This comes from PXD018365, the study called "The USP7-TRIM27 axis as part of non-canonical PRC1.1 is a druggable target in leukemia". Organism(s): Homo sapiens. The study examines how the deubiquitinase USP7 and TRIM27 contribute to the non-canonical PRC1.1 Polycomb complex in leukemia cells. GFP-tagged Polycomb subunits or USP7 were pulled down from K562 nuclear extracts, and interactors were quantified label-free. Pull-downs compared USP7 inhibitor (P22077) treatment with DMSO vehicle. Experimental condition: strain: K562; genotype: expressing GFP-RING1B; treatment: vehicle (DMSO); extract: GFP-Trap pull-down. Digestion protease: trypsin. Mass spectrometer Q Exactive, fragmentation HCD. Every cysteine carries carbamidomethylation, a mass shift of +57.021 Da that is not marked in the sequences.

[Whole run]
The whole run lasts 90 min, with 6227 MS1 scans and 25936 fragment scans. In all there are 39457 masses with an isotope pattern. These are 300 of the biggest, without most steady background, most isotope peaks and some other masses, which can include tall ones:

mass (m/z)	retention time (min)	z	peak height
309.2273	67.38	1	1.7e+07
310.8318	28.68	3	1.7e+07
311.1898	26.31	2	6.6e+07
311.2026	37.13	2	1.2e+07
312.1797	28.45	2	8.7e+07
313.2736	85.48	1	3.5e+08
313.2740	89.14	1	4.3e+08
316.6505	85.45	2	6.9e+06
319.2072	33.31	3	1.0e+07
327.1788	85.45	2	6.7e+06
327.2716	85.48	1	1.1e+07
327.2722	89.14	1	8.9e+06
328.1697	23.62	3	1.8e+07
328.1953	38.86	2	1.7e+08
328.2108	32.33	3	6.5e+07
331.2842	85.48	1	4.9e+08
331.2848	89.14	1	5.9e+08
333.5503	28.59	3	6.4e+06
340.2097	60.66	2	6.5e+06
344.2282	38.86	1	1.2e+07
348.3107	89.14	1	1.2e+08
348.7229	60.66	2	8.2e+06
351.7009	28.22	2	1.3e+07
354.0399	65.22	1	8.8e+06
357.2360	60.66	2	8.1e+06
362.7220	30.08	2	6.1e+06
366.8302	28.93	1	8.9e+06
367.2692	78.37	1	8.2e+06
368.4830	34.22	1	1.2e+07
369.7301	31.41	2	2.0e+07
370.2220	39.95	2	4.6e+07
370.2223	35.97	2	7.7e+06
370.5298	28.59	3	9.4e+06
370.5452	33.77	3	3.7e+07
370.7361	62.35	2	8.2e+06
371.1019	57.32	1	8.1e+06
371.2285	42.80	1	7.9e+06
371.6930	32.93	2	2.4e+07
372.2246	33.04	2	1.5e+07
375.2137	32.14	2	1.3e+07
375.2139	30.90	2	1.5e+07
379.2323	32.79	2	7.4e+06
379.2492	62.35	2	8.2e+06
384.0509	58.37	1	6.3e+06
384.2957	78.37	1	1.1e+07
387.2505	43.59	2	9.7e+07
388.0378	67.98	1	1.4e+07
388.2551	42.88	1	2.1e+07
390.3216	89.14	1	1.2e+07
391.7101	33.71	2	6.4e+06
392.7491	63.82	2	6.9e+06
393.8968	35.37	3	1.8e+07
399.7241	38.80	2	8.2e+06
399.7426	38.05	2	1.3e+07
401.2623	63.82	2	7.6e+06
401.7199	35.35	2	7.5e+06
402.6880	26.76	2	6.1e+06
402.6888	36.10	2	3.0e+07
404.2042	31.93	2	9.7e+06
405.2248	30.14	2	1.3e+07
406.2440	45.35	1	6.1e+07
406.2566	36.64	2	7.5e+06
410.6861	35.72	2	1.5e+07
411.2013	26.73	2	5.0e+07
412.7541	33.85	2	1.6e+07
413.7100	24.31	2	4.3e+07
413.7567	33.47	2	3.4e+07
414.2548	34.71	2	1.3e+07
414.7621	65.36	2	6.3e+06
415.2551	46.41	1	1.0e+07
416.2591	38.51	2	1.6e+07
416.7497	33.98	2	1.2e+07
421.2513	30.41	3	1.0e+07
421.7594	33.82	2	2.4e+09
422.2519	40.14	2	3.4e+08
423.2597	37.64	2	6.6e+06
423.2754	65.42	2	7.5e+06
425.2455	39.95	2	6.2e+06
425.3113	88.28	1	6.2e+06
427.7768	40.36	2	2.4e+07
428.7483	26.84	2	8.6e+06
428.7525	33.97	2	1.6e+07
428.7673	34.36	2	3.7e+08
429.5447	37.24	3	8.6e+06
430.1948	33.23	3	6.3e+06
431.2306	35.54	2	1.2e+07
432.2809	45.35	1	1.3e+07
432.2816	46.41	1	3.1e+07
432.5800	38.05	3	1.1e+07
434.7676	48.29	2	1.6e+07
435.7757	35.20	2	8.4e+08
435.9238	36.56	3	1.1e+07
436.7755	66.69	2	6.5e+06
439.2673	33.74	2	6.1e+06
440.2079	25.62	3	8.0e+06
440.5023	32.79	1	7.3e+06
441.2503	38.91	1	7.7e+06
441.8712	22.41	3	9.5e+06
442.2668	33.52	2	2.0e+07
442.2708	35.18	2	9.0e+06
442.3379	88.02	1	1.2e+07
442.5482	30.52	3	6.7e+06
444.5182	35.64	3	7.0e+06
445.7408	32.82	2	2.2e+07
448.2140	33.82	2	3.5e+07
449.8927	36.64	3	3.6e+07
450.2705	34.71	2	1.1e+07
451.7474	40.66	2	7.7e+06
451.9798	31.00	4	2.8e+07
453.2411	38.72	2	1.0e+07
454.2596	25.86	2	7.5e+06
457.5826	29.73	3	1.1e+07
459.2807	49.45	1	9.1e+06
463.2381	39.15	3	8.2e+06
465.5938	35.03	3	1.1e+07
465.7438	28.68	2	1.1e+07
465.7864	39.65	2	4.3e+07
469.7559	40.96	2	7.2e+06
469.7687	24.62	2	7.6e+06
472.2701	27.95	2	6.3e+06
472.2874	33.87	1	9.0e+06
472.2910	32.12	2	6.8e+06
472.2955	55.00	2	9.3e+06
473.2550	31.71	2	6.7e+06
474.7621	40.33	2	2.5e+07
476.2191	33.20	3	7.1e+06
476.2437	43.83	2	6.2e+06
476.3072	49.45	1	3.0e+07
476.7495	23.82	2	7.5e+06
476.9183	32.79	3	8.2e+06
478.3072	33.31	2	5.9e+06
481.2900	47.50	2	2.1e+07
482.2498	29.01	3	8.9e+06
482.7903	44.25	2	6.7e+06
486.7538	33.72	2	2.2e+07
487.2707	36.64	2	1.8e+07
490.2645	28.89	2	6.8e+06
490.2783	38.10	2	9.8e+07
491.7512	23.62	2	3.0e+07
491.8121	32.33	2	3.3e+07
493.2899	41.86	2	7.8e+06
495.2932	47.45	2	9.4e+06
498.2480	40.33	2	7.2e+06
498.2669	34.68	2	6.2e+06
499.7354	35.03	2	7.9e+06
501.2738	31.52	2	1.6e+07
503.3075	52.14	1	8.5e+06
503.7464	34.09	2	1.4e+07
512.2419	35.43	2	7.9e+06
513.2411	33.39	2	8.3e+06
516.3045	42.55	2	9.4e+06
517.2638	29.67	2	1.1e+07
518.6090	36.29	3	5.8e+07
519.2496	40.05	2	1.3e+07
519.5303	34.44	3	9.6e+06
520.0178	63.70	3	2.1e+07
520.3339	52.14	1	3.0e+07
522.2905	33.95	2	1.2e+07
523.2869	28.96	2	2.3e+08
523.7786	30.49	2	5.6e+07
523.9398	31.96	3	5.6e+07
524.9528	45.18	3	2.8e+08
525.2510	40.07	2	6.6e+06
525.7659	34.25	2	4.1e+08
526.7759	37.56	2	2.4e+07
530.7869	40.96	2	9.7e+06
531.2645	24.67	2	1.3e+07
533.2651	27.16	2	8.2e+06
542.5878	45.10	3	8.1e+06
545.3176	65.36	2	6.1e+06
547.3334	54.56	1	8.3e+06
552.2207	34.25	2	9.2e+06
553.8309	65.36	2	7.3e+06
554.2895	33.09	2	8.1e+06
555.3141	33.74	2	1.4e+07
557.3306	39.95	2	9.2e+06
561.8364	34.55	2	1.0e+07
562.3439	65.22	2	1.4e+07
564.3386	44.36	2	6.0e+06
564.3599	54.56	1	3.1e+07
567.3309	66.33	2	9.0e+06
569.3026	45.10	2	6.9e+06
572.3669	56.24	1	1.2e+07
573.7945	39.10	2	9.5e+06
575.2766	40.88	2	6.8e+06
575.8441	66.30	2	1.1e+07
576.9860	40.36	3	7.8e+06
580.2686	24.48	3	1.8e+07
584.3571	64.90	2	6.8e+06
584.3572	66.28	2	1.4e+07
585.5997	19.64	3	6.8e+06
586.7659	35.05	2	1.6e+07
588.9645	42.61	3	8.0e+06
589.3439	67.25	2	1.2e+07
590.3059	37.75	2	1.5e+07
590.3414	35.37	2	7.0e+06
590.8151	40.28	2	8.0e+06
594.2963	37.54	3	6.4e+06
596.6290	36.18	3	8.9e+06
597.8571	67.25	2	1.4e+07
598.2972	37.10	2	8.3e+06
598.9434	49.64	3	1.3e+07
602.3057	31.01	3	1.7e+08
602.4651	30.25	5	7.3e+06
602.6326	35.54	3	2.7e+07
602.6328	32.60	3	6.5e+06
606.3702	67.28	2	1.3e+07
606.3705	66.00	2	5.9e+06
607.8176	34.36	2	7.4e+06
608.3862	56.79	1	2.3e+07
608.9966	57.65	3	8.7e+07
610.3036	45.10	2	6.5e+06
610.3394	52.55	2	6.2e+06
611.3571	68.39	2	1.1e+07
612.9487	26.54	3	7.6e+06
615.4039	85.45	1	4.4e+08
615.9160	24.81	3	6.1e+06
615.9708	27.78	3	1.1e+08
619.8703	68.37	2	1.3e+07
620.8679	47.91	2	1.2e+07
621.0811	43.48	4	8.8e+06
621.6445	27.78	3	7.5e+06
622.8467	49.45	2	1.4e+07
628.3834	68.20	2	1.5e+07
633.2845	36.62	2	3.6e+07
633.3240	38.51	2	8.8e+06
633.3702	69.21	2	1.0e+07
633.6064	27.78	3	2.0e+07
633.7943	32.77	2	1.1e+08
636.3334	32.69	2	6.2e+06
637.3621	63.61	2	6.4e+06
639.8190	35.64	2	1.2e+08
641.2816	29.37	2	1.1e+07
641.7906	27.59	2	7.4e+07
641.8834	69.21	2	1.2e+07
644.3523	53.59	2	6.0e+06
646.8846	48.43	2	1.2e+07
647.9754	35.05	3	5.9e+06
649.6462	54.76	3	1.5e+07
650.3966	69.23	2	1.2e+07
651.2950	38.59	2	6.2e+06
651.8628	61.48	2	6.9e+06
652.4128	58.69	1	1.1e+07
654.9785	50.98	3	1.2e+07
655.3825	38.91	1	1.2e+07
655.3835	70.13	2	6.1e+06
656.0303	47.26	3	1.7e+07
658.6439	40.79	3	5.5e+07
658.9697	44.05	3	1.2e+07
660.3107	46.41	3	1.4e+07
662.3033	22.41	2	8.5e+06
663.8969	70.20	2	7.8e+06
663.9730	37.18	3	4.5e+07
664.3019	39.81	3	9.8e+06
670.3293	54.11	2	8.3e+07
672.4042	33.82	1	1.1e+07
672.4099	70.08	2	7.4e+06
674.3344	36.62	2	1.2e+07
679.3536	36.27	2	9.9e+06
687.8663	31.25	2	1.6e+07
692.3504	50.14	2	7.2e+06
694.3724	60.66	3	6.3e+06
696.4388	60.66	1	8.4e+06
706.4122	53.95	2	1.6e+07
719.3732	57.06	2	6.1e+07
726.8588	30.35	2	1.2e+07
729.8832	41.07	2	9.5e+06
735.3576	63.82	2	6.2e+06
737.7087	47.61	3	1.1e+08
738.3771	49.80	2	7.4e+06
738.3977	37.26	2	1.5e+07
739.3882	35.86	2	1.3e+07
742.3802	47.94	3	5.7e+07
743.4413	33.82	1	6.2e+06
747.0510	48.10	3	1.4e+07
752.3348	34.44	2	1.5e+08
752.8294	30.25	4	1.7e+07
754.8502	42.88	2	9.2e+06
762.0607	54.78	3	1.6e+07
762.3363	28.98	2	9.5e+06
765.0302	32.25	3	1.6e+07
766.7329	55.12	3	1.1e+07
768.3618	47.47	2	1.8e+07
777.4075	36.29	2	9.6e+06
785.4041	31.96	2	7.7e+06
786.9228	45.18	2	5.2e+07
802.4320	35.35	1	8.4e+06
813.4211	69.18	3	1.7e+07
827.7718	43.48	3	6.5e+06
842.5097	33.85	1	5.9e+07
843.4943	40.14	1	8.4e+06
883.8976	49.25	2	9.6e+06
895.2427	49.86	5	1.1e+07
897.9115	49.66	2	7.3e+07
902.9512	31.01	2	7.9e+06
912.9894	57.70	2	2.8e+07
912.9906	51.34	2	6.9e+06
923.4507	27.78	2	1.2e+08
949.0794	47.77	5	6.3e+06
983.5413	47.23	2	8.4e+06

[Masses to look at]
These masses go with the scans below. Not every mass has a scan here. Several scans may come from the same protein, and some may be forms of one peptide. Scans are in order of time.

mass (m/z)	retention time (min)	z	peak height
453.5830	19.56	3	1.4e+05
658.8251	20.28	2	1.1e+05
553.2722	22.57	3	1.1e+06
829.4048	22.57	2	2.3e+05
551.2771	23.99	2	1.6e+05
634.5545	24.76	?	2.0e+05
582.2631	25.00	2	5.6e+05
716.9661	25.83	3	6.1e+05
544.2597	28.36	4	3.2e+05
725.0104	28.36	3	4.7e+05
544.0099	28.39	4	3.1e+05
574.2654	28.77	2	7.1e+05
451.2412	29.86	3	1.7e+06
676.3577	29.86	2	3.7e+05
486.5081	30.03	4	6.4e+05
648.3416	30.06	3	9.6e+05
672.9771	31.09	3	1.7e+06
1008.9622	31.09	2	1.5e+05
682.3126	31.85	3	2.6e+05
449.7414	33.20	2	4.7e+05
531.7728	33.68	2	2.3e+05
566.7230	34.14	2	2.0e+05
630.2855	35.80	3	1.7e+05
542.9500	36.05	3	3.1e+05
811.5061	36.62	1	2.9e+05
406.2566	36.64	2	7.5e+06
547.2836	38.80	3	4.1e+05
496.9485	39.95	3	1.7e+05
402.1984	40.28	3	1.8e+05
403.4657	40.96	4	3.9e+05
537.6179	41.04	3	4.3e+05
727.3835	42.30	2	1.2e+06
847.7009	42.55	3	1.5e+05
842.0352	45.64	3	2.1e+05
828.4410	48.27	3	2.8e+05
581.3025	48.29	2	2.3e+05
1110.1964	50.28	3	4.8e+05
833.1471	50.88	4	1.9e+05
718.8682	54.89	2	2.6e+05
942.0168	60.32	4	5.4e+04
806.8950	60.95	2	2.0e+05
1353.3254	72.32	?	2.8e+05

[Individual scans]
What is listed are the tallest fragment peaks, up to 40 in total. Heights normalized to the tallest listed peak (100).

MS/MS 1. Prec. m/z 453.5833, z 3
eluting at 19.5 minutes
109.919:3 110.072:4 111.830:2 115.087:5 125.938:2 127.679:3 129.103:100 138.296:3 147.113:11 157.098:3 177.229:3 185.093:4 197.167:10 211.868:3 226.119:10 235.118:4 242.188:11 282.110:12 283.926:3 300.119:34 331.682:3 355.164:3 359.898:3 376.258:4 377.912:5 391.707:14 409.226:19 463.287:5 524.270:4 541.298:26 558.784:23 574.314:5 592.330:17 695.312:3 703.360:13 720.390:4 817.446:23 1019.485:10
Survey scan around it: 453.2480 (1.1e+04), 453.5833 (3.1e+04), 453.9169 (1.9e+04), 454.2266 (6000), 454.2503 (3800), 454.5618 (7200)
Potential peptides:
  KLPSDPQESTKK isolated at M+1 (99%)
Fragment assignments:
129.10 y(1)-H2O
300.12 PSD internal
541.30 b(5)
817.45 y(7)
558.78 y(10)++
409.23 y(7)++
592.33 y(5)
703.36 y(6)-NH3
282.11 PSD-H2O internal
147.11 y(1)
242.19 b(2)
226.12 PQ internal
463.29 y(4)
574.31 y(5)-H2O
524.27 b(5)-NH3
720.39 y(6)
185.09 PS internal
376.26 y(3)
355.16 PQE internal
157.10 PS-CO internal

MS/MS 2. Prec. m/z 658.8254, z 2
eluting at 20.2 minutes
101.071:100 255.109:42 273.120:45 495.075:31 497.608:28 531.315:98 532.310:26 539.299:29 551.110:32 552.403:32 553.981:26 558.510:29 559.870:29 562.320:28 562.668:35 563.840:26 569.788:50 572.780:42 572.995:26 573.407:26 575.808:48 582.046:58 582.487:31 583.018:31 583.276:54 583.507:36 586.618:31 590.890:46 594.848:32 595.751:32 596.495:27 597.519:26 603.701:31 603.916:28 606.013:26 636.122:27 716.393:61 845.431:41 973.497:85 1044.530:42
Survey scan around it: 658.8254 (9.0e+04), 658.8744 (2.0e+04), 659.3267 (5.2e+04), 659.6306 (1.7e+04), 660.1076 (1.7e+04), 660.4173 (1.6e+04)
Potential peptides:
  GSQAGAEGQPSTVK (90%)
Fragment assignments:
101.07 imm(Q)
531.32 y(5)
973.50 y(10)
716.39 y(7)
273.12 b(3)
1044.53 y(11)
255.11 b(3)-H2O
845.43 y(8)

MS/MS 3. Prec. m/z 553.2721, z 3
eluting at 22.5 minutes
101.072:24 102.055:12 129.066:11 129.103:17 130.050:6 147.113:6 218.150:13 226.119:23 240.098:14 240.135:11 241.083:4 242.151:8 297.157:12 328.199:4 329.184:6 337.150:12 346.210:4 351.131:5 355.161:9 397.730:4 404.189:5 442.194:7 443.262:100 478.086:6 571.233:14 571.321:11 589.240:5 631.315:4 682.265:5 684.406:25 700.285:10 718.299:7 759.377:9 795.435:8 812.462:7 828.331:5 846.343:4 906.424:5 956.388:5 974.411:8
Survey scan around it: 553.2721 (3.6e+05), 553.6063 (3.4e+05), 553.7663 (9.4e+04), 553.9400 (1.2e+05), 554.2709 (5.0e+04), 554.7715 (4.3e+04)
Potential peptides:
  EKDSEEQQLQPQAK (99%)
Fragment assignments:
443.26 y(4)
684.41 y(6)
101.07 imm(Q)
226.12 QP internal
129.10 y(1)-H2O
571.23 b(5)-H2O
218.15 y(2)
102.06 a(1)
297.16 PQA internal
571.32 y(5)
240.14 b(2)-H2O
700.29 b(6)-H2O
355.16 b(3)-H2O
795.44 y(7)-NH3
974.41 b(8)
242.15 QL internal
812.46 y(7)
442.19 b(4)-H2O
329.18 y(3)-NH3
147.11 y(1)
828.33 b(7)-H2O
328.20 y(3)-H2O
346.21 y(3)
846.34 b(7)

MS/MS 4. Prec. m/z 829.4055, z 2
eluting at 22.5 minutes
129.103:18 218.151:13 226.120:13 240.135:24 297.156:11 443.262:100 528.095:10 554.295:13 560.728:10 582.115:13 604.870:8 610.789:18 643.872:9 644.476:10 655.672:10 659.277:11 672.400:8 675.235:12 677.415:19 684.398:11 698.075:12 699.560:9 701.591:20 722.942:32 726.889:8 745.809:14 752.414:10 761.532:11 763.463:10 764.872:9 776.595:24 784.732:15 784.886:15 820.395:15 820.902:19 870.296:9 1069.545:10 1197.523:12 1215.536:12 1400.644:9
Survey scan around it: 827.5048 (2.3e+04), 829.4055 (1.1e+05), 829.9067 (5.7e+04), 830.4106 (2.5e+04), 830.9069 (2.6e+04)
The same neutral mass as scan 3, in a different charge state and at about the same time. Shared peaks include scan 3's y(2), y(4) and y(6).
Potential peptides:
  EKDSEEQQLQPQAK (90%)
Fragment assignments:
443.26 y(4)
240.14 b(2)-H2O
820.90 parent-NH3++
129.10 y(1)-H2O
820.40 parent-H2O++
554.30 y(5)-NH3
218.15 y(2)
1215.54 b(10)
1197.52 b(10)-H2O
684.40 y(6)
1069.55 y(9)
1400.64 y(12)
764.87 y(13)++

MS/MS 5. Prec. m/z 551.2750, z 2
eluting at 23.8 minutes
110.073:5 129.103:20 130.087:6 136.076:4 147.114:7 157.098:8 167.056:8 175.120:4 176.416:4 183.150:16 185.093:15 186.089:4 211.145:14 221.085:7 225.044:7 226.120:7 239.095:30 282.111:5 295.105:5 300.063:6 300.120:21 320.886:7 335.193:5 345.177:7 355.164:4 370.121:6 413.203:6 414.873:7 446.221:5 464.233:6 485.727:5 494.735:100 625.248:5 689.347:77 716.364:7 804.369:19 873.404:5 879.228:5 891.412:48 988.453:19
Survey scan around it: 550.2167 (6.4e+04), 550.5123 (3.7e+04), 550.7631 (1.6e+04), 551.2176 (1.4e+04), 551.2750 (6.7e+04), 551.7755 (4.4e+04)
Potential peptides:
  LPSDPQESTK (99%)
Fragment assignments:
494.74 y(9)++
689.35 y(6)
891.41 y(8)
300.12 PSD internal
129.10 y(1)-H2O
988.45 y(9)
804.37 y(7)
183.15 a(2)
185.09 PS internal
211.15 b(2)
157.10 PS-CO internal
147.11 y(1)
345.18 y(6)++
226.12 PQ internal
464.23 y(4)
130.09 y(1)-NH3
413.20 b(4)
873.40 y(8)-H2O
282.11 PSD-H2O internal
485.73 y(9)-H2O++
335.19 y(3)
446.22 y(4)-H2O
355.16 PQE internal

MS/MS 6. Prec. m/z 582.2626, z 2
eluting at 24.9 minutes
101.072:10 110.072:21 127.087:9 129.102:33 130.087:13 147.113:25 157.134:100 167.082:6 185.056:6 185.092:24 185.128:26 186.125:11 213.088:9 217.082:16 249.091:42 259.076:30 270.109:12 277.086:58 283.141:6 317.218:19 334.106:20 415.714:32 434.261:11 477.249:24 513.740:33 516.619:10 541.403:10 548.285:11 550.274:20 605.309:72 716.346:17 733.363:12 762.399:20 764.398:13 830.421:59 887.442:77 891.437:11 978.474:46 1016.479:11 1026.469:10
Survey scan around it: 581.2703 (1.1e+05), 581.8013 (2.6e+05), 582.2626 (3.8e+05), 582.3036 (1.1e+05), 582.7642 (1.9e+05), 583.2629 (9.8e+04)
Potential peptides:
  M[Oxidation]EGPQGACGLK (99%)
Fragment assignments:
887.44 y(9)
605.31 y(6)
830.42 y(8)
277.09 b(2)
249.09 a(2)
129.10 y(1)-H2O
415.71 y(8)++
259.08 b(2)-H2O
147.11 y(1)
477.25 y(4)
334.11 b(3)
317.22 y(3)
716.35 y(7)-NH3
130.09 y(1)-NH3
270.11 b(3)-CH4SO
733.36 y(7)
1016.48 y(10)
548.29 y(5)
101.07 imm(Q)
213.09 b(2)-CH4SO
283.14 GPQ internal

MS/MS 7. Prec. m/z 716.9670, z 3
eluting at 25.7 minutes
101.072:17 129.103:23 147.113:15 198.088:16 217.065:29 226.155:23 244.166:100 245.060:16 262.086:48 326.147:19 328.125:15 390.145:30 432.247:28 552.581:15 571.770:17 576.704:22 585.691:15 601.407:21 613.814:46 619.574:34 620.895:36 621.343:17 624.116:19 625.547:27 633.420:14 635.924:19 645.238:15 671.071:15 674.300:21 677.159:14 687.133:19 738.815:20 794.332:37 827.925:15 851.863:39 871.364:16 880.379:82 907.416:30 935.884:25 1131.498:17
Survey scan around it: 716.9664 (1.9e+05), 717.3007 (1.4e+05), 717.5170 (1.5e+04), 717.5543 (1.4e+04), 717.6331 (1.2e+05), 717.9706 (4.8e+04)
Potential peptides:
  M[Oxidation]NQGPEESESHLCSDSTPK (99%)
Fragment assignments:
244.17 y(2)
880.38 y(16)++
262.09 b(2)
851.86 y(15)++
794.33 y(7)
907.42 y(8)
390.15 b(3)
432.25 y(4)
935.88 y(17)-NH3++
129.10 y(1)-H2O
226.16 y(2)-H2O
674.30 y(12)++
738.82 y(13)++
326.15 b(3)-CH4SO
101.07 imm(Q)
1131.50 y(10)
245.06 b(2)-NH3
871.36 y(16)-H2O++
198.09 b(2)-CH4SO
147.11 y(1)

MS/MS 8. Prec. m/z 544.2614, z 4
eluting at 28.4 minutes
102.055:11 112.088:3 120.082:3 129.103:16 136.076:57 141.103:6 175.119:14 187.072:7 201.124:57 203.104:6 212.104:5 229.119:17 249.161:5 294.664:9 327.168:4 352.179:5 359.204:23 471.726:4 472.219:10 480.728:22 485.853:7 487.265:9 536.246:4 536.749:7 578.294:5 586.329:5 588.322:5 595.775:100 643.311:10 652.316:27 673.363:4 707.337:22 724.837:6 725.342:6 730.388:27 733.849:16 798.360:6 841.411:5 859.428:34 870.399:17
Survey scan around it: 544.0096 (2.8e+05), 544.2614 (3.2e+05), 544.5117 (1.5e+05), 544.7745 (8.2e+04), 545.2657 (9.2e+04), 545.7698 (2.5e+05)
Potential peptides:
  KYQTGEYLTEQEDEQRR isolated at M+1 (99%)
Fragment assignments:
595.78 y(9)++
136.08 imm(Y)
652.32 y(10)++
480.73 y(7)++
707.34 b(6)
870.40 b(7)
733.85 y(11)++
175.12 y(1)
102.06 imm(E)
472.22 y(7)-NH3++
643.31 y(10)-H2O++
294.66 y(4)++
187.07 GE internal
536.75 y(8)-H2O++ isotope
725.34 y(11)-NH3++
724.84 y(11)-H2O++
352.18 y(5)++
588.32 y(4)
578.29 b(5)
536.25 y(8)-H2O++
471.73 y(7)-H2O++
112.09 imm(R-NH3)

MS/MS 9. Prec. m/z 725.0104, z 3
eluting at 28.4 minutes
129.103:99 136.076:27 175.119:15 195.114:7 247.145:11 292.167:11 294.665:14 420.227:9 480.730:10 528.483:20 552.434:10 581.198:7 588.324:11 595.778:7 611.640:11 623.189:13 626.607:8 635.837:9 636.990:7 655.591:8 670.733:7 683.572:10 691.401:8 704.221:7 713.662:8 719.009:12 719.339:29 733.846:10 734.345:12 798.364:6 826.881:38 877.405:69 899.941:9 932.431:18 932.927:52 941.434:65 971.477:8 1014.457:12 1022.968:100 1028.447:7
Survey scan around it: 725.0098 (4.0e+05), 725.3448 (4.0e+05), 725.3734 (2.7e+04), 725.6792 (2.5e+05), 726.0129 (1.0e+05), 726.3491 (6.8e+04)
Potential peptides:
  KYQTGEYLTEQEDEQRR (99%)
Fragment assignments:
1022.97 y(16)++
877.41 y(14)++
941.43 y(15)++
932.93 y(15)-NH3++
826.88 y(13)++
719.34 parent-NH3+++
136.08 imm(Y)
932.43 y(15)-H2O++
175.12 y(1)
294.67 y(4)++
734.35 y(11)++ isotope
719.01 parent-H2O+++
1014.46 y(16)-NH3++
588.32 y(4)
292.17 b(2)
733.85 y(11)++
480.73 y(7)++
420.23 b(3)
595.78 y(9)++
798.36 y(12)++

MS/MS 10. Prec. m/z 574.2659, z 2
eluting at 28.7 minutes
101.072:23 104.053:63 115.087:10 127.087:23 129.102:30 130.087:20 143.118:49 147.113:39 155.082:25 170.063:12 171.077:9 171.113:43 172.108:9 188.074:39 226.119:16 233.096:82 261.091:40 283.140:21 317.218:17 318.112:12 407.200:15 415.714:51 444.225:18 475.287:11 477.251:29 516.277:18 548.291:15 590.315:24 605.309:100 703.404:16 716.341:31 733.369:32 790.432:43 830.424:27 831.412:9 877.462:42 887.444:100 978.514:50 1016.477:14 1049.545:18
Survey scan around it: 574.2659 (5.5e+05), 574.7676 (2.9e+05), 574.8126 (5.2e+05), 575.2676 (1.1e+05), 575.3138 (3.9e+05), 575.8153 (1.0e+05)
Compared with scan 6, the neutral mass is about 15.99 Da lighter. The peaks in common include scan 6's y(4), y(5), y(6), y(7), y(8), y(8)++, y(9) and y(10). Moved by the same mass: scan 6's b(2) to 261.09, b(3) to 318.11.
Potential peptides:
  MEGPQGACGLK (99%)
Fragment assignments:
605.31 y(6)
887.44 y(9)
233.10 a(2)
104.05 imm(M)
415.71 y(8)++
261.09 b(2)
147.11 y(1)
733.37 y(7)
716.34 y(7)-NH3
129.10 y(1)-H2O
477.25 y(4)
830.42 y(8)
155.08 GP internal
127.09 GP-CO internal
101.07 imm(Q)
283.14 GPQ internal
130.09 y(1)-NH3
444.23 y(9)++
317.22 y(3)
226.12 PQ internal
548.29 y(5)
407.20 y(8)-NH3++
1016.48 y(10)
318.11 b(3)
Probably mixed in: VATSSLDQTVK (2+, m/z 574.81): b(2) 171.11, y(4) 475.29, y(5) 590.32, y(6) 703.40, y(7) 790.43, y(8) 877.46, y(9) 978.51, y(10) 1049.55

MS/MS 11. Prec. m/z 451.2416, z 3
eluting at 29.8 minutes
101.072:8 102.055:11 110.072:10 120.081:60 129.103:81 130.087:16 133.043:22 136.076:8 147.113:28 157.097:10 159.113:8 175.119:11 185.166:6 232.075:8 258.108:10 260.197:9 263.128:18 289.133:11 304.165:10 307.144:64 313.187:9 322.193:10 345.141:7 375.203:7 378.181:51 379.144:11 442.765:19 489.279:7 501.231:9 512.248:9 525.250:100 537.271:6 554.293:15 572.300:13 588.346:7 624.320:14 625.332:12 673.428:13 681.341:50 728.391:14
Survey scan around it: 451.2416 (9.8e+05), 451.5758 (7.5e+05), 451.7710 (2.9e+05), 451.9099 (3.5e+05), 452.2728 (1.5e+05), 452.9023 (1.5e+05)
Potential peptides:
  VKQESVGVFACK (99%)
Fragment assignments:
525.25 y(4)
129.10 y(1)-H2O
307.14 y(2)
120.08 imm(F)
378.18 y(3)
681.34 y(6)
147.11 y(1)
133.04 imm(C(cam))
263.13 y(4)++
130.09 y(1)-NH3
554.29 b(5)-H2O
728.39 b(7)
624.32 y(5)
572.30 b(5)
102.06 imm(E)
379.14 FAC internal
289.13 y(2)-H2O
304.17 GVF internal
258.11 QE internal
157.10 VG internal
101.07 imm(Q)
232.08 AC internal
375.20 GVFA internal
345.14 QES internal

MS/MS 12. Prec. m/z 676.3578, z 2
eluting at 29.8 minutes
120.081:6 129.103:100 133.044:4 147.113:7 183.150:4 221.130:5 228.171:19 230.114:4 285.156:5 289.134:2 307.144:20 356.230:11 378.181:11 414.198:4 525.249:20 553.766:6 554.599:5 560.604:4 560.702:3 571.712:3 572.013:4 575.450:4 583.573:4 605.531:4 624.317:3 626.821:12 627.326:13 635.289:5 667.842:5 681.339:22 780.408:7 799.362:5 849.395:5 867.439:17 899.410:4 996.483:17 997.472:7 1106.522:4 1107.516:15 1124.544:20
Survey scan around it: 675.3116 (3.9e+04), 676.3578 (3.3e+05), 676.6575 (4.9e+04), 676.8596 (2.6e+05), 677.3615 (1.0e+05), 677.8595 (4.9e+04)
The same neutral mass as scan 11, in a different charge state and at about the same time. The peaks in common include scan 11's y(1), y(2), y(3), y(4), y(5) and y(6).
Potential peptides:
  VKQESVGVFACK (99%)
Fragment assignments:
129.10 y(1)-H2O
681.34 y(6)
307.14 y(2)
1124.54 y(10)
525.25 y(4)
228.17 b(2)
867.44 y(8)
996.48 y(9)
1107.52 y(10)-NH3
627.33 y(11)++ isotope
626.82 y(11)++
378.18 y(3)
356.23 b(3)
147.11 y(1)
780.41 y(7)
120.08 imm(F)
553.77 y(10)-H2O++
667.84 parent-NH3++
1106.52 y(10)-H2O
133.04 imm(C(cam))
624.32 y(5)
289.13 y(2)-H2O

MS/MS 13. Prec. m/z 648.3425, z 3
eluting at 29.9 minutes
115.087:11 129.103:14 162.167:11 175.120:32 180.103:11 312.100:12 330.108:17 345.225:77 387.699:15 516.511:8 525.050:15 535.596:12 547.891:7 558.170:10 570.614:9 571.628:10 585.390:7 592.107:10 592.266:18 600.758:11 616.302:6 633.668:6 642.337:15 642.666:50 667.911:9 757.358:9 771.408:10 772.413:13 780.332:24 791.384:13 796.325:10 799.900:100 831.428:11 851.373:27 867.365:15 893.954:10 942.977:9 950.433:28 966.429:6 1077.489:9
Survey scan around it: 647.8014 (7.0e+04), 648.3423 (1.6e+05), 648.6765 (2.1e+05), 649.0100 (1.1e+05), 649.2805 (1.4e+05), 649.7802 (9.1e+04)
Potential peptides:
  RGSSTERPQLGSQVDLGR (90%)
Fragment assignments:
799.90 b(15)++
345.23 y(3)
642.67 parent-NH3+++
175.12 y(1)
642.34 parent-H2O+++
387.70 b(7)++
791.38 b(15)-NH3++
831.43 y(8)
893.95 y(17)++
757.36 b(7)-NH3

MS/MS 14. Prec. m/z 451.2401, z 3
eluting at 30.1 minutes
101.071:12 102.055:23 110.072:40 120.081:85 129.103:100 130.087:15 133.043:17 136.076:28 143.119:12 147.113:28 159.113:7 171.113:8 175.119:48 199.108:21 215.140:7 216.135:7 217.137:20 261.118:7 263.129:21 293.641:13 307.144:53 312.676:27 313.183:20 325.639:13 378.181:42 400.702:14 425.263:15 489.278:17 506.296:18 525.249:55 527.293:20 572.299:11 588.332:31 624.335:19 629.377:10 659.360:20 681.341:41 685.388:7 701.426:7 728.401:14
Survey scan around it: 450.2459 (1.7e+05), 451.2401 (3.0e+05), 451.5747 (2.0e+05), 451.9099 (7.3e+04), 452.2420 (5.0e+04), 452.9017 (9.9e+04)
The same neutral mass as scan 12, in a different charge state and at about the same time. Recurring here: that scan's y(1), y(2), y(3), y(4) and y(6).
Potential peptides:
  VKQESVGVFACK (99%)
Fragment assignments:
129.10 y(1)-H2O
120.08 imm(F)
525.25 y(4)
307.14 y(2)
378.18 y(3)
681.34 y(6)
147.11 y(1)
102.06 imm(E)
263.13 y(4)++
133.04 imm(C(cam))
130.09 y(1)-NH3
728.40 b(7)
101.07 imm(Q)
572.30 b(5)

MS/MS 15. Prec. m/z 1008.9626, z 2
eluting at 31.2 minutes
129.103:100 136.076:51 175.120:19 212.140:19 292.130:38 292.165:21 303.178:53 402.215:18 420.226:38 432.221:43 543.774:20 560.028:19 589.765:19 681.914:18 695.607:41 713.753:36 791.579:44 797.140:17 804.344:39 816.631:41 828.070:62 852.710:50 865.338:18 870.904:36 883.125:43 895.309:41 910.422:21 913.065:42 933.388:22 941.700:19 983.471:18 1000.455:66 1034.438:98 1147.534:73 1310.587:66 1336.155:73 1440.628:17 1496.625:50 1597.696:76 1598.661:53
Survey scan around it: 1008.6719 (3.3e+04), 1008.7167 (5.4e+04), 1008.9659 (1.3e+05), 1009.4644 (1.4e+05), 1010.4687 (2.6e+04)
Against scan 9, this peptide measures about 156.10 Da lighter. The peaks in common include that scan's b(2), b(3) and y(1). Moved by the same mass: scan 9's y(4) to 432.22 (y(3) here).
Potential peptides:
  KYQTGEYLTEQEDEQR (99%)
Fragment assignments:
1034.44 y(8)
1597.70 y(13)
1147.53 y(9)
1310.59 y(10)
1000.46 parent-NH3++
303.18 y(2)
136.08 imm(Y)
1496.63 y(12)
432.22 y(3)
804.34 y(6)
292.13 YQ internal
420.23 b(3)
933.39 y(7)
292.17 b(2)
175.12 y(1)
983.47 b(8)
402.22 b(3)-H2O

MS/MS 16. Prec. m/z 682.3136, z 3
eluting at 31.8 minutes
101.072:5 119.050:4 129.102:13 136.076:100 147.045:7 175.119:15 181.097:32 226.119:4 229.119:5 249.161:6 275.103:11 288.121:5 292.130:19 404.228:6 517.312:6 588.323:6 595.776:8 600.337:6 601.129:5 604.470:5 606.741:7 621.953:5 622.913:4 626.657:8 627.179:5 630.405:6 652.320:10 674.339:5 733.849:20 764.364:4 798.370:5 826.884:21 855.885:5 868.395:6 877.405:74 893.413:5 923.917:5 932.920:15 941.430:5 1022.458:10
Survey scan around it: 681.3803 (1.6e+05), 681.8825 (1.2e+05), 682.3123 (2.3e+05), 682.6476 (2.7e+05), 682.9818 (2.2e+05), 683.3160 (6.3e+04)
Relative to scan 9, this peptide measures about 128.09 Da lighter. Recurring here: that scan's y(1), y(4), y(9)++, y(11)++, y(12)++, y(13)++, y(14)++ and y(15)++. Moved by the same mass: scan 9's b(3) to 292.13 (b(2) here).
Potential peptides:
  YQTGEYLTEQEDEQRR (99%)
Fragment assignments:
136.08 imm(Y)
877.41 y(14)++
826.88 y(13)++
733.85 y(11)++
292.13 b(2)
932.92 y(15)-NH3++
175.12 y(1)
275.10 b(2)-NH3
652.32 y(10)++
595.78 y(9)++
868.40 y(14)-H2O++
588.32 y(4)
288.12 TGE internal
941.43 y(15)++
798.37 y(12)++
101.07 imm(Q)

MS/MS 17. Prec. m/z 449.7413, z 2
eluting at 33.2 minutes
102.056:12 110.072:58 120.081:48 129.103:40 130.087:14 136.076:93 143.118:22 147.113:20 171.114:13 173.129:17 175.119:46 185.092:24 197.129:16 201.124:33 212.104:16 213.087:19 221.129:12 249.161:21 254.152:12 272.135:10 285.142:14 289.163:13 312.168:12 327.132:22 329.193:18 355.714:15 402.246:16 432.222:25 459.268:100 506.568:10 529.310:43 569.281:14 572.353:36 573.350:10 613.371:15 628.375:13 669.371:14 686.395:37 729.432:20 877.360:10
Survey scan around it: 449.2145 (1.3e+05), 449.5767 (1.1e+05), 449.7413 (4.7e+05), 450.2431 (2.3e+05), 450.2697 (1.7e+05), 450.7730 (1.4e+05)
Potential peptides:
  DPNLGLNR (99%)
Fragment assignments:
459.27 y(4)
175.12 y(1)
686.40 y(6)
572.35 y(5)
185.09 a(2)
327.13 b(3)
213.09 b(2)
402.25 y(3)
669.37 y(6)-NH3
289.16 y(2)
272.14 y(2)-NH3

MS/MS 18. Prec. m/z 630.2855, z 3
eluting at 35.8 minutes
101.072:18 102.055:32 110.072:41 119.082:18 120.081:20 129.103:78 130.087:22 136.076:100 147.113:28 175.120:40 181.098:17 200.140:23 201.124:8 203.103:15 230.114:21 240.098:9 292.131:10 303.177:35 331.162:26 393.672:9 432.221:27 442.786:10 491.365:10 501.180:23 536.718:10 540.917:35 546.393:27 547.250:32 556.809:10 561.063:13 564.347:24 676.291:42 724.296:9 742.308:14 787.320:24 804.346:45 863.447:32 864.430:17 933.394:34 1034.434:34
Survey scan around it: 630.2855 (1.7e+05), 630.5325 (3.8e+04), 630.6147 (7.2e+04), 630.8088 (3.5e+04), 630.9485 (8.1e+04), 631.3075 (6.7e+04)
Compared with scan 15, this peptide measures about 128.08 Da lighter. The peaks in common include scan 15's y(1), y(2), y(3), y(6), y(7) and y(8).
Potential peptides:
  YQTGEYLTEQEDEQR (90%)
Fragment assignments:
136.08 imm(Y)
804.35 y(6)
676.29 y(5)
175.12 y(1)
303.18 y(2)
933.39 y(7)
1034.43 y(8)
547.25 y(4)
102.06 imm(E)
432.22 y(3)
787.32 y(6)-NH3
230.11 QT internal
101.07 imm(Q)
742.31 b(6)
292.13 b(2)
724.30 b(6)-H2O
393.67 y(6)-H2O++

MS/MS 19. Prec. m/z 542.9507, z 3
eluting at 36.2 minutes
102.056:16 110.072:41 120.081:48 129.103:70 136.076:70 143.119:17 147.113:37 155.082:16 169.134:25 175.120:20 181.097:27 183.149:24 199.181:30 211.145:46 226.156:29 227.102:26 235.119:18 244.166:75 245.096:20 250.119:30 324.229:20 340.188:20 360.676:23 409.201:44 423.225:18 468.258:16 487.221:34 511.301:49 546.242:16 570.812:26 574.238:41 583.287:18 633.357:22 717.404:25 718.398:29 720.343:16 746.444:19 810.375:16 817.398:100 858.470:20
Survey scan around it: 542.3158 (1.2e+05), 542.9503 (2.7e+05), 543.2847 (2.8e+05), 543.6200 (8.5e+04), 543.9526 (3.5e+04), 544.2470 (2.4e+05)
Potential peptides:
  M[Oxidation]PELPLLPHDSHPK (99%)
Fragment assignments:
817.40 y(7)
244.17 y(2)
129.10 y(1)-H2O
409.20 y(7)++
574.24 PHDSH internal
110.07 imm(H)
147.11 y(1)
487.22 b(4)
226.16 y(2)-H2O
181.10 b(2)-CH4SO
570.81 y(10)++
360.68 y(6)++
340.19 PEL internal
324.23 LPL internal
245.10 b(2)
746.44 b(7)-CH4SO
423.23 b(4)-CH4SO
583.29 y(5)
720.34 y(6)
468.26 y(4)
102.06 imm(E)

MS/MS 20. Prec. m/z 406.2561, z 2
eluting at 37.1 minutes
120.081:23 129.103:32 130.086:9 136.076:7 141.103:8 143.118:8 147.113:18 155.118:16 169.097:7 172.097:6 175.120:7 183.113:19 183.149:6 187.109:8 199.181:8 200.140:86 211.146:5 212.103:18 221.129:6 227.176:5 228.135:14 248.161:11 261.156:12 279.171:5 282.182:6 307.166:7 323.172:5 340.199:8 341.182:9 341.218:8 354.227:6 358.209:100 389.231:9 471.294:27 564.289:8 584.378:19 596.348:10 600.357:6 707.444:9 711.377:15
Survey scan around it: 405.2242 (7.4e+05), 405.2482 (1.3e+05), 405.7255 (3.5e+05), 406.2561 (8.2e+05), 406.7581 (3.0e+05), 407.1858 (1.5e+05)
Potential peptides:
  NLLLPNK (99%)
Fragment assignments:
358.21 y(3)
200.14 a(2)
129.10 y(1)-H2O
471.29 y(4)
584.38 y(5)
147.11 y(1)
212.10 PN internal
228.14 b(2)
261.16 y(2)
341.18 y(3)-NH3
130.09 y(1)-NH3
199.18 LL-CO internal
341.22 b(3)
340.20 y(3)-H2O
183.15 LP-CO internal
227.18 LL internal
211.15 LP internal

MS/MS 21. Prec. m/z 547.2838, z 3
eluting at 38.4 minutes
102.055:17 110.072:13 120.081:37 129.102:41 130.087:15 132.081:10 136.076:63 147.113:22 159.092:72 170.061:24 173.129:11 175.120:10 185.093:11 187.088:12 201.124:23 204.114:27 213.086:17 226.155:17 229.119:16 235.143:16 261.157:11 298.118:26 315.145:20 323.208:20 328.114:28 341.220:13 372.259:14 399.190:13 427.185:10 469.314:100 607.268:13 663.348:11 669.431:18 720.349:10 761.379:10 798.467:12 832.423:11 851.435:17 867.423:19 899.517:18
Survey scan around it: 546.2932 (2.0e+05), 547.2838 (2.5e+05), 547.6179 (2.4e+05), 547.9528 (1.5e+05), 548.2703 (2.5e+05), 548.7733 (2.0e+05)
Potential peptides:
  WQPDDVTESLPPKK (99%)
Fragment assignments:
469.31 y(4)
159.09 imm(W)
129.10 y(1)-H2O
328.11 PDD internal
298.12 b(2)-NH3
147.11 y(1)
323.21 PPK internal
315.15 b(2)
669.43 y(6)
899.52 y(8)
102.06 imm(E)
130.09 y(1)-NH3
372.26 y(3)
798.47 y(7)
663.35 y(12)++
427.19 PDDV internal

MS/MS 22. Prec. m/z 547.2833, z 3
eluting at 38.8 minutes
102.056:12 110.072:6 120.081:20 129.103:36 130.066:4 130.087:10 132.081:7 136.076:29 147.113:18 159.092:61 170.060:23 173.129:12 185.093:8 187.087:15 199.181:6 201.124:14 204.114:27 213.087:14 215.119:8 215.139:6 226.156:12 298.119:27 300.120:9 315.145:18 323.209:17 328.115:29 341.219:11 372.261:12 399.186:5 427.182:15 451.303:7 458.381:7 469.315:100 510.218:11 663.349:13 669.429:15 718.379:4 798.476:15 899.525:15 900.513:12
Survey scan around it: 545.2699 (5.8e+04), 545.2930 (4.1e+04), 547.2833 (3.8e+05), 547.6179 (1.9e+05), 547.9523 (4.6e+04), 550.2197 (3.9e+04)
The same precursor as scan 21 and at about the same time. Shared peaks include scan 21's b(2), y(1), y(3), y(4), y(6), y(7), y(8) and y(12)++.
Potential peptides:
  WQPDDVTESLPPKK (99%)
Fragment assignments:
469.32 y(4)
159.09 imm(W)
129.10 y(1)-H2O
328.12 PDD internal
298.12 b(2)-NH3
147.11 y(1)
315.15 b(2)
323.21 PPK internal
669.43 y(6)
427.18 PDDV internal
899.53 y(8)
798.48 y(7)
213.09 PD internal
201.12 VT internal
663.35 y(12)++
226.16 PK internal
372.26 y(3)
173.13 VT-CO internal
102.06 imm(E)
130.09 y(1)-NH3
185.09 PD-CO internal
451.30 y(4)-H2O
718.38 y(13)-H2O++

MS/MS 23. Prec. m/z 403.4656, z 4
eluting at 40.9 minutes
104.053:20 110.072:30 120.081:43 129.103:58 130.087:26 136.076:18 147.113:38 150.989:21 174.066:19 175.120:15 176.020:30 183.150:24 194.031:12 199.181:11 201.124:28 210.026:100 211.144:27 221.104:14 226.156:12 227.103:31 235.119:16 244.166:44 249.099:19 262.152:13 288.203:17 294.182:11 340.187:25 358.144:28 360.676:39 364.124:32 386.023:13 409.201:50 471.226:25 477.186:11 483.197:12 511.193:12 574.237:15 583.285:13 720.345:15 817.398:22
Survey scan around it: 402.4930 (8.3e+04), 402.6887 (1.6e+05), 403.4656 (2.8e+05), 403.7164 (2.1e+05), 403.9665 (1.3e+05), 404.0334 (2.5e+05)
Against scan 19, this peptide measures about 16.00 Da lighter. Shared peaks include scan 19's y(1), y(2), y(5), y(6), y(6)++, y(7) and y(7)++. Shifted by that mass: scan 19's b(4) to 471.23.
Potential peptides:
  MPELPLLPHDSHPK (99%)
Fragment assignments:
129.10 y(1)-H2O
409.20 y(7)++
244.17 y(2)
360.68 y(6)++
147.11 y(1)
110.07 imm(H)
358.14 b(3)
130.09 y(1)-NH3
471.23 b(4)
340.19 PEL internal
817.40 y(7)
104.05 imm(M)
574.24 PHDSH internal
720.35 y(6)
583.29 y(5)
226.16 y(2)-H2O
477.19 HDSH internal

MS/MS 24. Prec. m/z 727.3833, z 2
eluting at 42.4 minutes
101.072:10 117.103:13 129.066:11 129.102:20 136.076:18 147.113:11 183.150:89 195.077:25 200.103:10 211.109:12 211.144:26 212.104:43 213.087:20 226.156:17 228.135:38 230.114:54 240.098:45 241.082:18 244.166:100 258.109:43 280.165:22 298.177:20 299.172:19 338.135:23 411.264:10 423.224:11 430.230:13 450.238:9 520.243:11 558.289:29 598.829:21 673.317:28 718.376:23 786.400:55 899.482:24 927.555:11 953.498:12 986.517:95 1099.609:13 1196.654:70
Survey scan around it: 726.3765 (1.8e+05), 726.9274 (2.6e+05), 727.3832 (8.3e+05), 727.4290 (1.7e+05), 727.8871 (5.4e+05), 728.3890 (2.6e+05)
Potential peptides:
  QEPISIIDQGEPK (99%)
Fragment assignments:
244.17 y(2)
986.52 y(9)
183.15 PI-CO internal
1196.65 y(11)
786.40 y(7)
230.11 a(2)
240.10 b(2)-H2O
258.11 b(2)
558.29 y(5)
673.32 y(6)
211.14 PI internal
899.48 y(8)
338.14 b(3)-NH3
718.38 parent-H2O++
280.17 PIS-H2O internal
598.83 y(11)++
298.18 PIS internal
129.10 y(1)-H2O
241.08 b(2)-NH3
226.16 y(2)-H2O
1099.61 y(10)
430.23 y(4)
147.11 y(1)
411.26 PISI internal
101.07 a(1)

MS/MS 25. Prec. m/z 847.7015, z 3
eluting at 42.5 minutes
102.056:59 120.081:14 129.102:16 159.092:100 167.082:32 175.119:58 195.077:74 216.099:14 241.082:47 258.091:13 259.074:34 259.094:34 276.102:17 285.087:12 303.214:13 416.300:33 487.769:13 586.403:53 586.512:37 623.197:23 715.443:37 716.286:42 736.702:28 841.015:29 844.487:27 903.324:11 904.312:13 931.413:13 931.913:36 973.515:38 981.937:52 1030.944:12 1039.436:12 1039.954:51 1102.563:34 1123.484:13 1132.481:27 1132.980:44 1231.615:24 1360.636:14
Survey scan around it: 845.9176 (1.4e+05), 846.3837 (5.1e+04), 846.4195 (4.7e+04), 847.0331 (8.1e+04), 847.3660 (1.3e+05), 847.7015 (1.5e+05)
Potential peptides:
  QM[Oxidation]WDTNEEEEEEEEEGLLKR isolated at M+2 (99%)
Fragment assignments:
159.09 imm(W)
102.06 imm(E)
175.12 y(1)
586.40 y(5)
981.94 y(16)++
1132.98 y(18)++ isotope
973.52 y(8)
715.44 y(6)
931.91 y(15)++ isotope
1102.56 y(9)
259.07 b(2)-NH3
416.30 y(3)
841.02 parent-H2O+++
844.49 y(7)
1132.48 y(18)++
1231.62 y(10)
276.10 b(2)
1360.64 y(11)
303.21 y(2)
931.41 y(15)++
1123.48 y(18)-H2O++
258.09 b(2)-H2O
904.31 b(7)-NH3
1039.44 y(17)++
1030.94 y(17)-NH3++
903.32 b(7)-H2O

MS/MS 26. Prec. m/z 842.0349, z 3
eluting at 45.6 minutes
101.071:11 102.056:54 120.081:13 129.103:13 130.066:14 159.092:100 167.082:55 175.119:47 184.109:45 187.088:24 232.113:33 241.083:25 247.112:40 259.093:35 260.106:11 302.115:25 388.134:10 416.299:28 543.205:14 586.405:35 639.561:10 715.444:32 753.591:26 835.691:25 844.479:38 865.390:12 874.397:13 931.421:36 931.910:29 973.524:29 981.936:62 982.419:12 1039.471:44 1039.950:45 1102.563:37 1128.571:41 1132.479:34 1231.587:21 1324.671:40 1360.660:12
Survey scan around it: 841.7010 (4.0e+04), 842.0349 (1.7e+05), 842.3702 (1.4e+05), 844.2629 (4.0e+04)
Potential peptides:
  QMWDTNEEEEEEEEEGLLKR isolated at M+1 (98%)
Fragment assignments:
159.09 imm(W)
981.94 y(16)++
102.06 imm(E)
175.12 y(1)
1039.47 y(17)++
844.48 y(7)
1102.56 y(9)
931.42 y(15)++
259.09 EE internal
586.41 y(5)
1132.48 y(18)++
232.11 a(2)
715.44 y(6)
973.52 y(8)
416.30 y(3)
835.69 parent-H2O+++
302.12 WD internal
241.08 EE-H2O internal
543.21 b(4)-H2O
874.40 y(14)++
1360.66 y(11)
865.39 y(14)-H2O++
260.11 b(2)
101.07 a(1)
388.13 EEE internal

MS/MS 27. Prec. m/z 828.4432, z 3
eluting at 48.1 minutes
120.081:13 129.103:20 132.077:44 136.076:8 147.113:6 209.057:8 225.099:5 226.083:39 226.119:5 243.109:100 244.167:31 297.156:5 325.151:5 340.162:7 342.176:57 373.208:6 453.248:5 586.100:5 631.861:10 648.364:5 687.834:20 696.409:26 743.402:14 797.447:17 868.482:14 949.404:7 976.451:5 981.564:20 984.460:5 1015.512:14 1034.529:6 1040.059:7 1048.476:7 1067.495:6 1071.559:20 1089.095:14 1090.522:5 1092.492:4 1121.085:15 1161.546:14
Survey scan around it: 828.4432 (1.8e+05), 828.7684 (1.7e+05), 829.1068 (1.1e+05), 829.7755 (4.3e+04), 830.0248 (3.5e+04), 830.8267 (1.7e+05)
Potential peptides:
  NQVLATYM[Oxidation]SHELVLATPQNLPK (90%)
Fragment assignments:
243.11 b(2)
342.18 b(3)
226.08 b(2)-NH3
244.17 y(2)
696.41 y(6)
1071.56 y(19)++
129.10 y(1)-H2O
981.56 y(9)
797.45 y(7)
1121.09 y(20)++
1089.10 y(20)-CH4SO++
868.48 y(8)
1161.55 b(10)
136.08 imm(Y)
340.16 PQN internal
147.11 y(1)
226.12 PQ internal
325.15 b(3)-NH3
225.10 b(2)-H2O

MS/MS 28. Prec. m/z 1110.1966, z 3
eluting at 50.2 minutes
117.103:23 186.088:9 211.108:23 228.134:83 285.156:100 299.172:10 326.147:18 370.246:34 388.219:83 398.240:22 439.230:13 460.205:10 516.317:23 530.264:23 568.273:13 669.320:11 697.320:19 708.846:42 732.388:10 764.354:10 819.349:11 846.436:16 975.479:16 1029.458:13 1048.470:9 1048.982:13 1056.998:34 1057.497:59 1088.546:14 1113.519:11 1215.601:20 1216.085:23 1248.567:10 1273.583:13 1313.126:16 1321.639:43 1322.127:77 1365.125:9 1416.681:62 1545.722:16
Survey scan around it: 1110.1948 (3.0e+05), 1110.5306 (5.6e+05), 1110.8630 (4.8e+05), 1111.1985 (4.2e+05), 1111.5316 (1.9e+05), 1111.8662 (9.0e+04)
Potential peptides:
  VQGISDSPNGFLPNN[Deamidated]LEEPACLENSEKPSGK (40%)
  VQGISDSPNGFLPN[Deamidated]NLEEPACLENSEKPSGK (30%)
  VQGISDSPN[Deamidated]GFLPNNLEEPACLENSEKPSGK (15%)
The fragments leave the site open.
Fragment assignments for the leading candidate:
285.16 b(3)
228.13 b(2)
388.22 y(4)
1416.68 y(13)
1057.50 y(19)++
1321.64 y(24)++
708.85 y(13)++
370.25 a(4)
1216.09 y(22)++
211.11 b(2)-NH3
516.32 y(5)
398.24 b(4)
1215.60 b(12)
846.44 y(8)
1313.13 y(24)-NH3++
1545.72 y(14)
975.48 y(9)
1088.55 y(10)
1048.98 y(19)-NH3++
669.32 b(7)-H2O
732.39 y(7)
299.17 QGI internal
764.35 y(14)-H2O++
1248.57 y(11)
186.09 QG internal
1365.13 y(25)++
1048.47 y(19)-H2O++

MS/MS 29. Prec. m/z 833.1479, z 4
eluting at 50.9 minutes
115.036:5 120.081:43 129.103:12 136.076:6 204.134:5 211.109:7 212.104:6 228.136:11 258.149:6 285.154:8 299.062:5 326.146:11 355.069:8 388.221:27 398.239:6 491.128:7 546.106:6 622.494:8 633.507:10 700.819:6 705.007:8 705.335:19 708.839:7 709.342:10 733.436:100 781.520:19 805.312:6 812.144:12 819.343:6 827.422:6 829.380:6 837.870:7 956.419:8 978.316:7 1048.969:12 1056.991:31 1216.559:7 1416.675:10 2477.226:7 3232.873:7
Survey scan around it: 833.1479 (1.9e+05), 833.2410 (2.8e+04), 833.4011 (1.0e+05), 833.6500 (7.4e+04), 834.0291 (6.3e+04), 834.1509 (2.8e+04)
Potential peptides:
  VQGISDSPN[Deamidated]GFLPNNLEEPACLENSEKPSGK isolated at M+1 (85%)
Fragment assignments:
120.08 imm(F)
1056.99 y(19)++
388.22 y(4)
129.10 y(1)-H2O
228.14 b(2)
326.15 PNN internal
1416.68 y(13)
709.34 y(13)++ isotope
285.15 b(3)
705.01 y(19)+++
956.42 b(10)
211.11 b(2)-NH3
837.87 y(15)++
708.84 y(13)++
829.38 y(15)-NH3++
398.24 b(4)
204.13 y(2)

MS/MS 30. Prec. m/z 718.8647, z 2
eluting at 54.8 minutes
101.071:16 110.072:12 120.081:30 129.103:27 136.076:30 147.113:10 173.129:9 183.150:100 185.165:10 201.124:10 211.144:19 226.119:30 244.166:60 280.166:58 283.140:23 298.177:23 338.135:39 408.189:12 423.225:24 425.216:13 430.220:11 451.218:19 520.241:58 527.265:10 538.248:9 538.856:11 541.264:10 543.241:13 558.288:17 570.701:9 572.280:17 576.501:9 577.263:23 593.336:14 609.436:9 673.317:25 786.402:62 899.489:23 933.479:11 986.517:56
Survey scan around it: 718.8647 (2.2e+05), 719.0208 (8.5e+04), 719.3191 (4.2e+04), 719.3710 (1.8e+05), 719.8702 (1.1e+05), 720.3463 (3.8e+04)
Relative to scan 24, this peptide measures about 17.04 Da lighter. Shared peaks include that scan's y(1), y(2), y(5), y(6), y(7), y(8) and y(9).
Potential peptides:
  [Gln->pyro-Glu]-QEPISIIDQGEPK (90%)
Fragment assignments:
183.15 PI-CO internal
786.40 y(7)
244.17 y(2)
520.24 b(5)-H2O
280.17 PIS-H2O internal
986.52 y(9)
338.14 b(3)
129.10 y(1)-H2O
673.32 y(6)
423.23 a(4)
899.49 y(8)
298.18 PIS internal
451.22 b(4)
211.14 PI internal
558.29 y(5)
101.07 imm(Q)
201.12 IS internal
147.11 y(1)
541.26 y(5)-NH3
538.25 b(5)
173.13 IS-CO internal

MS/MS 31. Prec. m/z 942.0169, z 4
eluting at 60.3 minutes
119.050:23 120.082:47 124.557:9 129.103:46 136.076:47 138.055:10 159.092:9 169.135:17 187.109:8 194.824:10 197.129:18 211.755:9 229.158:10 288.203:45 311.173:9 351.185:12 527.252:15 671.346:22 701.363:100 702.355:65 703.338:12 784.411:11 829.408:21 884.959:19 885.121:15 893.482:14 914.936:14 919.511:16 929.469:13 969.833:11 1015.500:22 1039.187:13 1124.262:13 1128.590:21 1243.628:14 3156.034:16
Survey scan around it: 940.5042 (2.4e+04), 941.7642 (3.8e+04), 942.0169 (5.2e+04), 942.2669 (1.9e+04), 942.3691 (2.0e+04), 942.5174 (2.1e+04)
Potential peptides:
  IAAKPYEEQVNPVLLTLSPQTGTLALSVQPSGGDIR isolated at M+2 (60%)
Fragment assignments:
701.36 y(7)
136.08 imm(Y)
288.20 y(2)
1015.50 y(10)
829.41 y(8)
1128.59 y(11)
1243.63 b(11)
351.19 y(7)++
311.17 VNP internal

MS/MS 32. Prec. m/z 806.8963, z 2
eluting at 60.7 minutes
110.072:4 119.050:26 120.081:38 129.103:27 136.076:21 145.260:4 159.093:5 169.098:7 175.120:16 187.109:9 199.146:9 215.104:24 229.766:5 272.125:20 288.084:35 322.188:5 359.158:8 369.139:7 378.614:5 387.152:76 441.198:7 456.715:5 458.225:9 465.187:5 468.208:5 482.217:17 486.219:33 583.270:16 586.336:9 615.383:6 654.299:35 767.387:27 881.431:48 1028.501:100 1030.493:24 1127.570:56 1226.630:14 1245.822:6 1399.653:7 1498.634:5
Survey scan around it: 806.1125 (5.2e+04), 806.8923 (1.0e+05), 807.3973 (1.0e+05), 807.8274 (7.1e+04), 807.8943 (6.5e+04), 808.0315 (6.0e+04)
Potential peptides:
  VDGDVVFNLATCFR (99%)
Fragment assignments:
1028.50 y(8)
387.15 b(4)
1127.57 y(9)
881.43 y(7)
120.08 imm(F)
288.08 DGD internal
654.30 y(5)
486.22 b(5)
767.39 y(6)
215.10 b(2)
272.13 b(3)
482.22 y(3)
583.27 y(4)
175.12 y(1)
1226.63 y(10)
458.23 a(5)
199.15 VV internal
187.11 a(2)
359.16 a(4)
369.14 b(4)-H2O
322.19 y(2)
468.21 b(5)-H2O
465.19 y(3)-NH3

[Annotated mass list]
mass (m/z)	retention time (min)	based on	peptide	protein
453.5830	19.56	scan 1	KLPSDPQESTKK isolated at M+1	BCORL1
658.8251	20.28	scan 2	GSQAGAEGQPSTVK	BCORL1
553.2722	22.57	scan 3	EKDSEEQQLQPQAK	BCORL1
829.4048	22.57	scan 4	EKDSEEQQLQPQAK	BCORL1
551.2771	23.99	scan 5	LPSDPQESTK	BCORL1
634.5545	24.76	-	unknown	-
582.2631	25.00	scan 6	M[Oxidation]EGPQGACGLK	BCORL1
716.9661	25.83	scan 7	M[Oxidation]NQGPEESESHLCSDSTPK	BCORL1
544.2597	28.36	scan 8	KYQTGEYLTEQEDEQRR isolated at M+1	BCORL1
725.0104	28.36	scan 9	KYQTGEYLTEQEDEQRR	BCORL1
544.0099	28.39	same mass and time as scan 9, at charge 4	KYQTGEYLTEQEDEQRR	BCORL1
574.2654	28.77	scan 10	MEGPQGACGLK	BCORL1
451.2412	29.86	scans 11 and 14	VKQESVGVFACK	BCORL1
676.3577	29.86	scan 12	VKQESVGVFACK	BCORL1
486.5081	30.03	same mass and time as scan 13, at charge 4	RGSSTERPQLGSQVDLGR	BCORL1
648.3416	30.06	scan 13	RGSSTERPQLGSQVDLGR	BCORL1
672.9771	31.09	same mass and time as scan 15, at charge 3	KYQTGEYLTEQEDEQR	BCORL1
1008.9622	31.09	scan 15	KYQTGEYLTEQEDEQR	BCORL1
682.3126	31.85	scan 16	YQTGEYLTEQEDEQRR	BCORL1
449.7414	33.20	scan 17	DPNLGLNR	BCORL1
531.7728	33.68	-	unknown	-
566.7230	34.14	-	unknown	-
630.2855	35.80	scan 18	YQTGEYLTEQEDEQR	BCORL1
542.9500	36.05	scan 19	M[Oxidation]PELPLLPHDSHPK	BCORL1
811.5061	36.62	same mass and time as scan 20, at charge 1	NLLLPNK	BCORL1
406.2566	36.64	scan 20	NLLLPNK	BCORL1
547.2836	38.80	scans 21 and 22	WQPDDVTESLPPKK	BCORL1
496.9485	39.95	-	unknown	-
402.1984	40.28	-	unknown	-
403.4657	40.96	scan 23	MPELPLLPHDSHPK	BCORL1
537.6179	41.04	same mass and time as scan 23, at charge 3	MPELPLLPHDSHPK	BCORL1
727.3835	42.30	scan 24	QEPISIIDQGEPK	BCORL1
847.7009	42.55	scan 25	QM[Oxidation]WDTNEEEEEEEEEGLLKR isolated at M+2	BCORL1
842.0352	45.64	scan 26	QMWDTNEEEEEEEEEGLLKR isolated at M+1	BCORL1
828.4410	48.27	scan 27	NQVLATYM[Oxidation]SHELVLATPQNLPK	BCORL1
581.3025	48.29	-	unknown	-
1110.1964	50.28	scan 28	VQGISDSPNGFLPNN[Deamidated]LEEPACLENSEKPSGK (site uncertain)	BCORL1
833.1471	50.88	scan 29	VQGISDSPN[Deamidated]GFLPNNLEEPACLENSEKPSGK isolated at M+1	BCORL1
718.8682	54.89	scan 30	[Gln->pyro-Glu]-QEPISIIDQGEPK	BCORL1
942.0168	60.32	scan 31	IAAKPYEEQVNPVLLTLSPQTGTLALSVQPSGGDIR isolated at M+2 (uncertain)	BCORL1, if the peptide is right
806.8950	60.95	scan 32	VDGDVVFNLATCFR	BCORL1
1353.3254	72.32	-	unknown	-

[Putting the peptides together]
- Scans 1, 2, 3, 4, 5, 6, 7, 8, 9, 10, 11, 12, 13, 14, 15, 16, 17, 18, 19, 20, 21, 22, 23, 24, 25, 26, 27, 28, 29, 30 and 32: 21 peptides of BCL-6 corepressor-like protein 1 (BCORL1, Q5H9F3). These scans cover residues 733-740, 748-760, 770-783, 946-975, 984-1019, 1031-1048, 1054-1067, 1091-1102, 1105-1118, 1124-1137, 1150-1161, 1310-1329, 1339-1355 and 1382-1419 of its 1785 residues. Scan 31 may belong here too.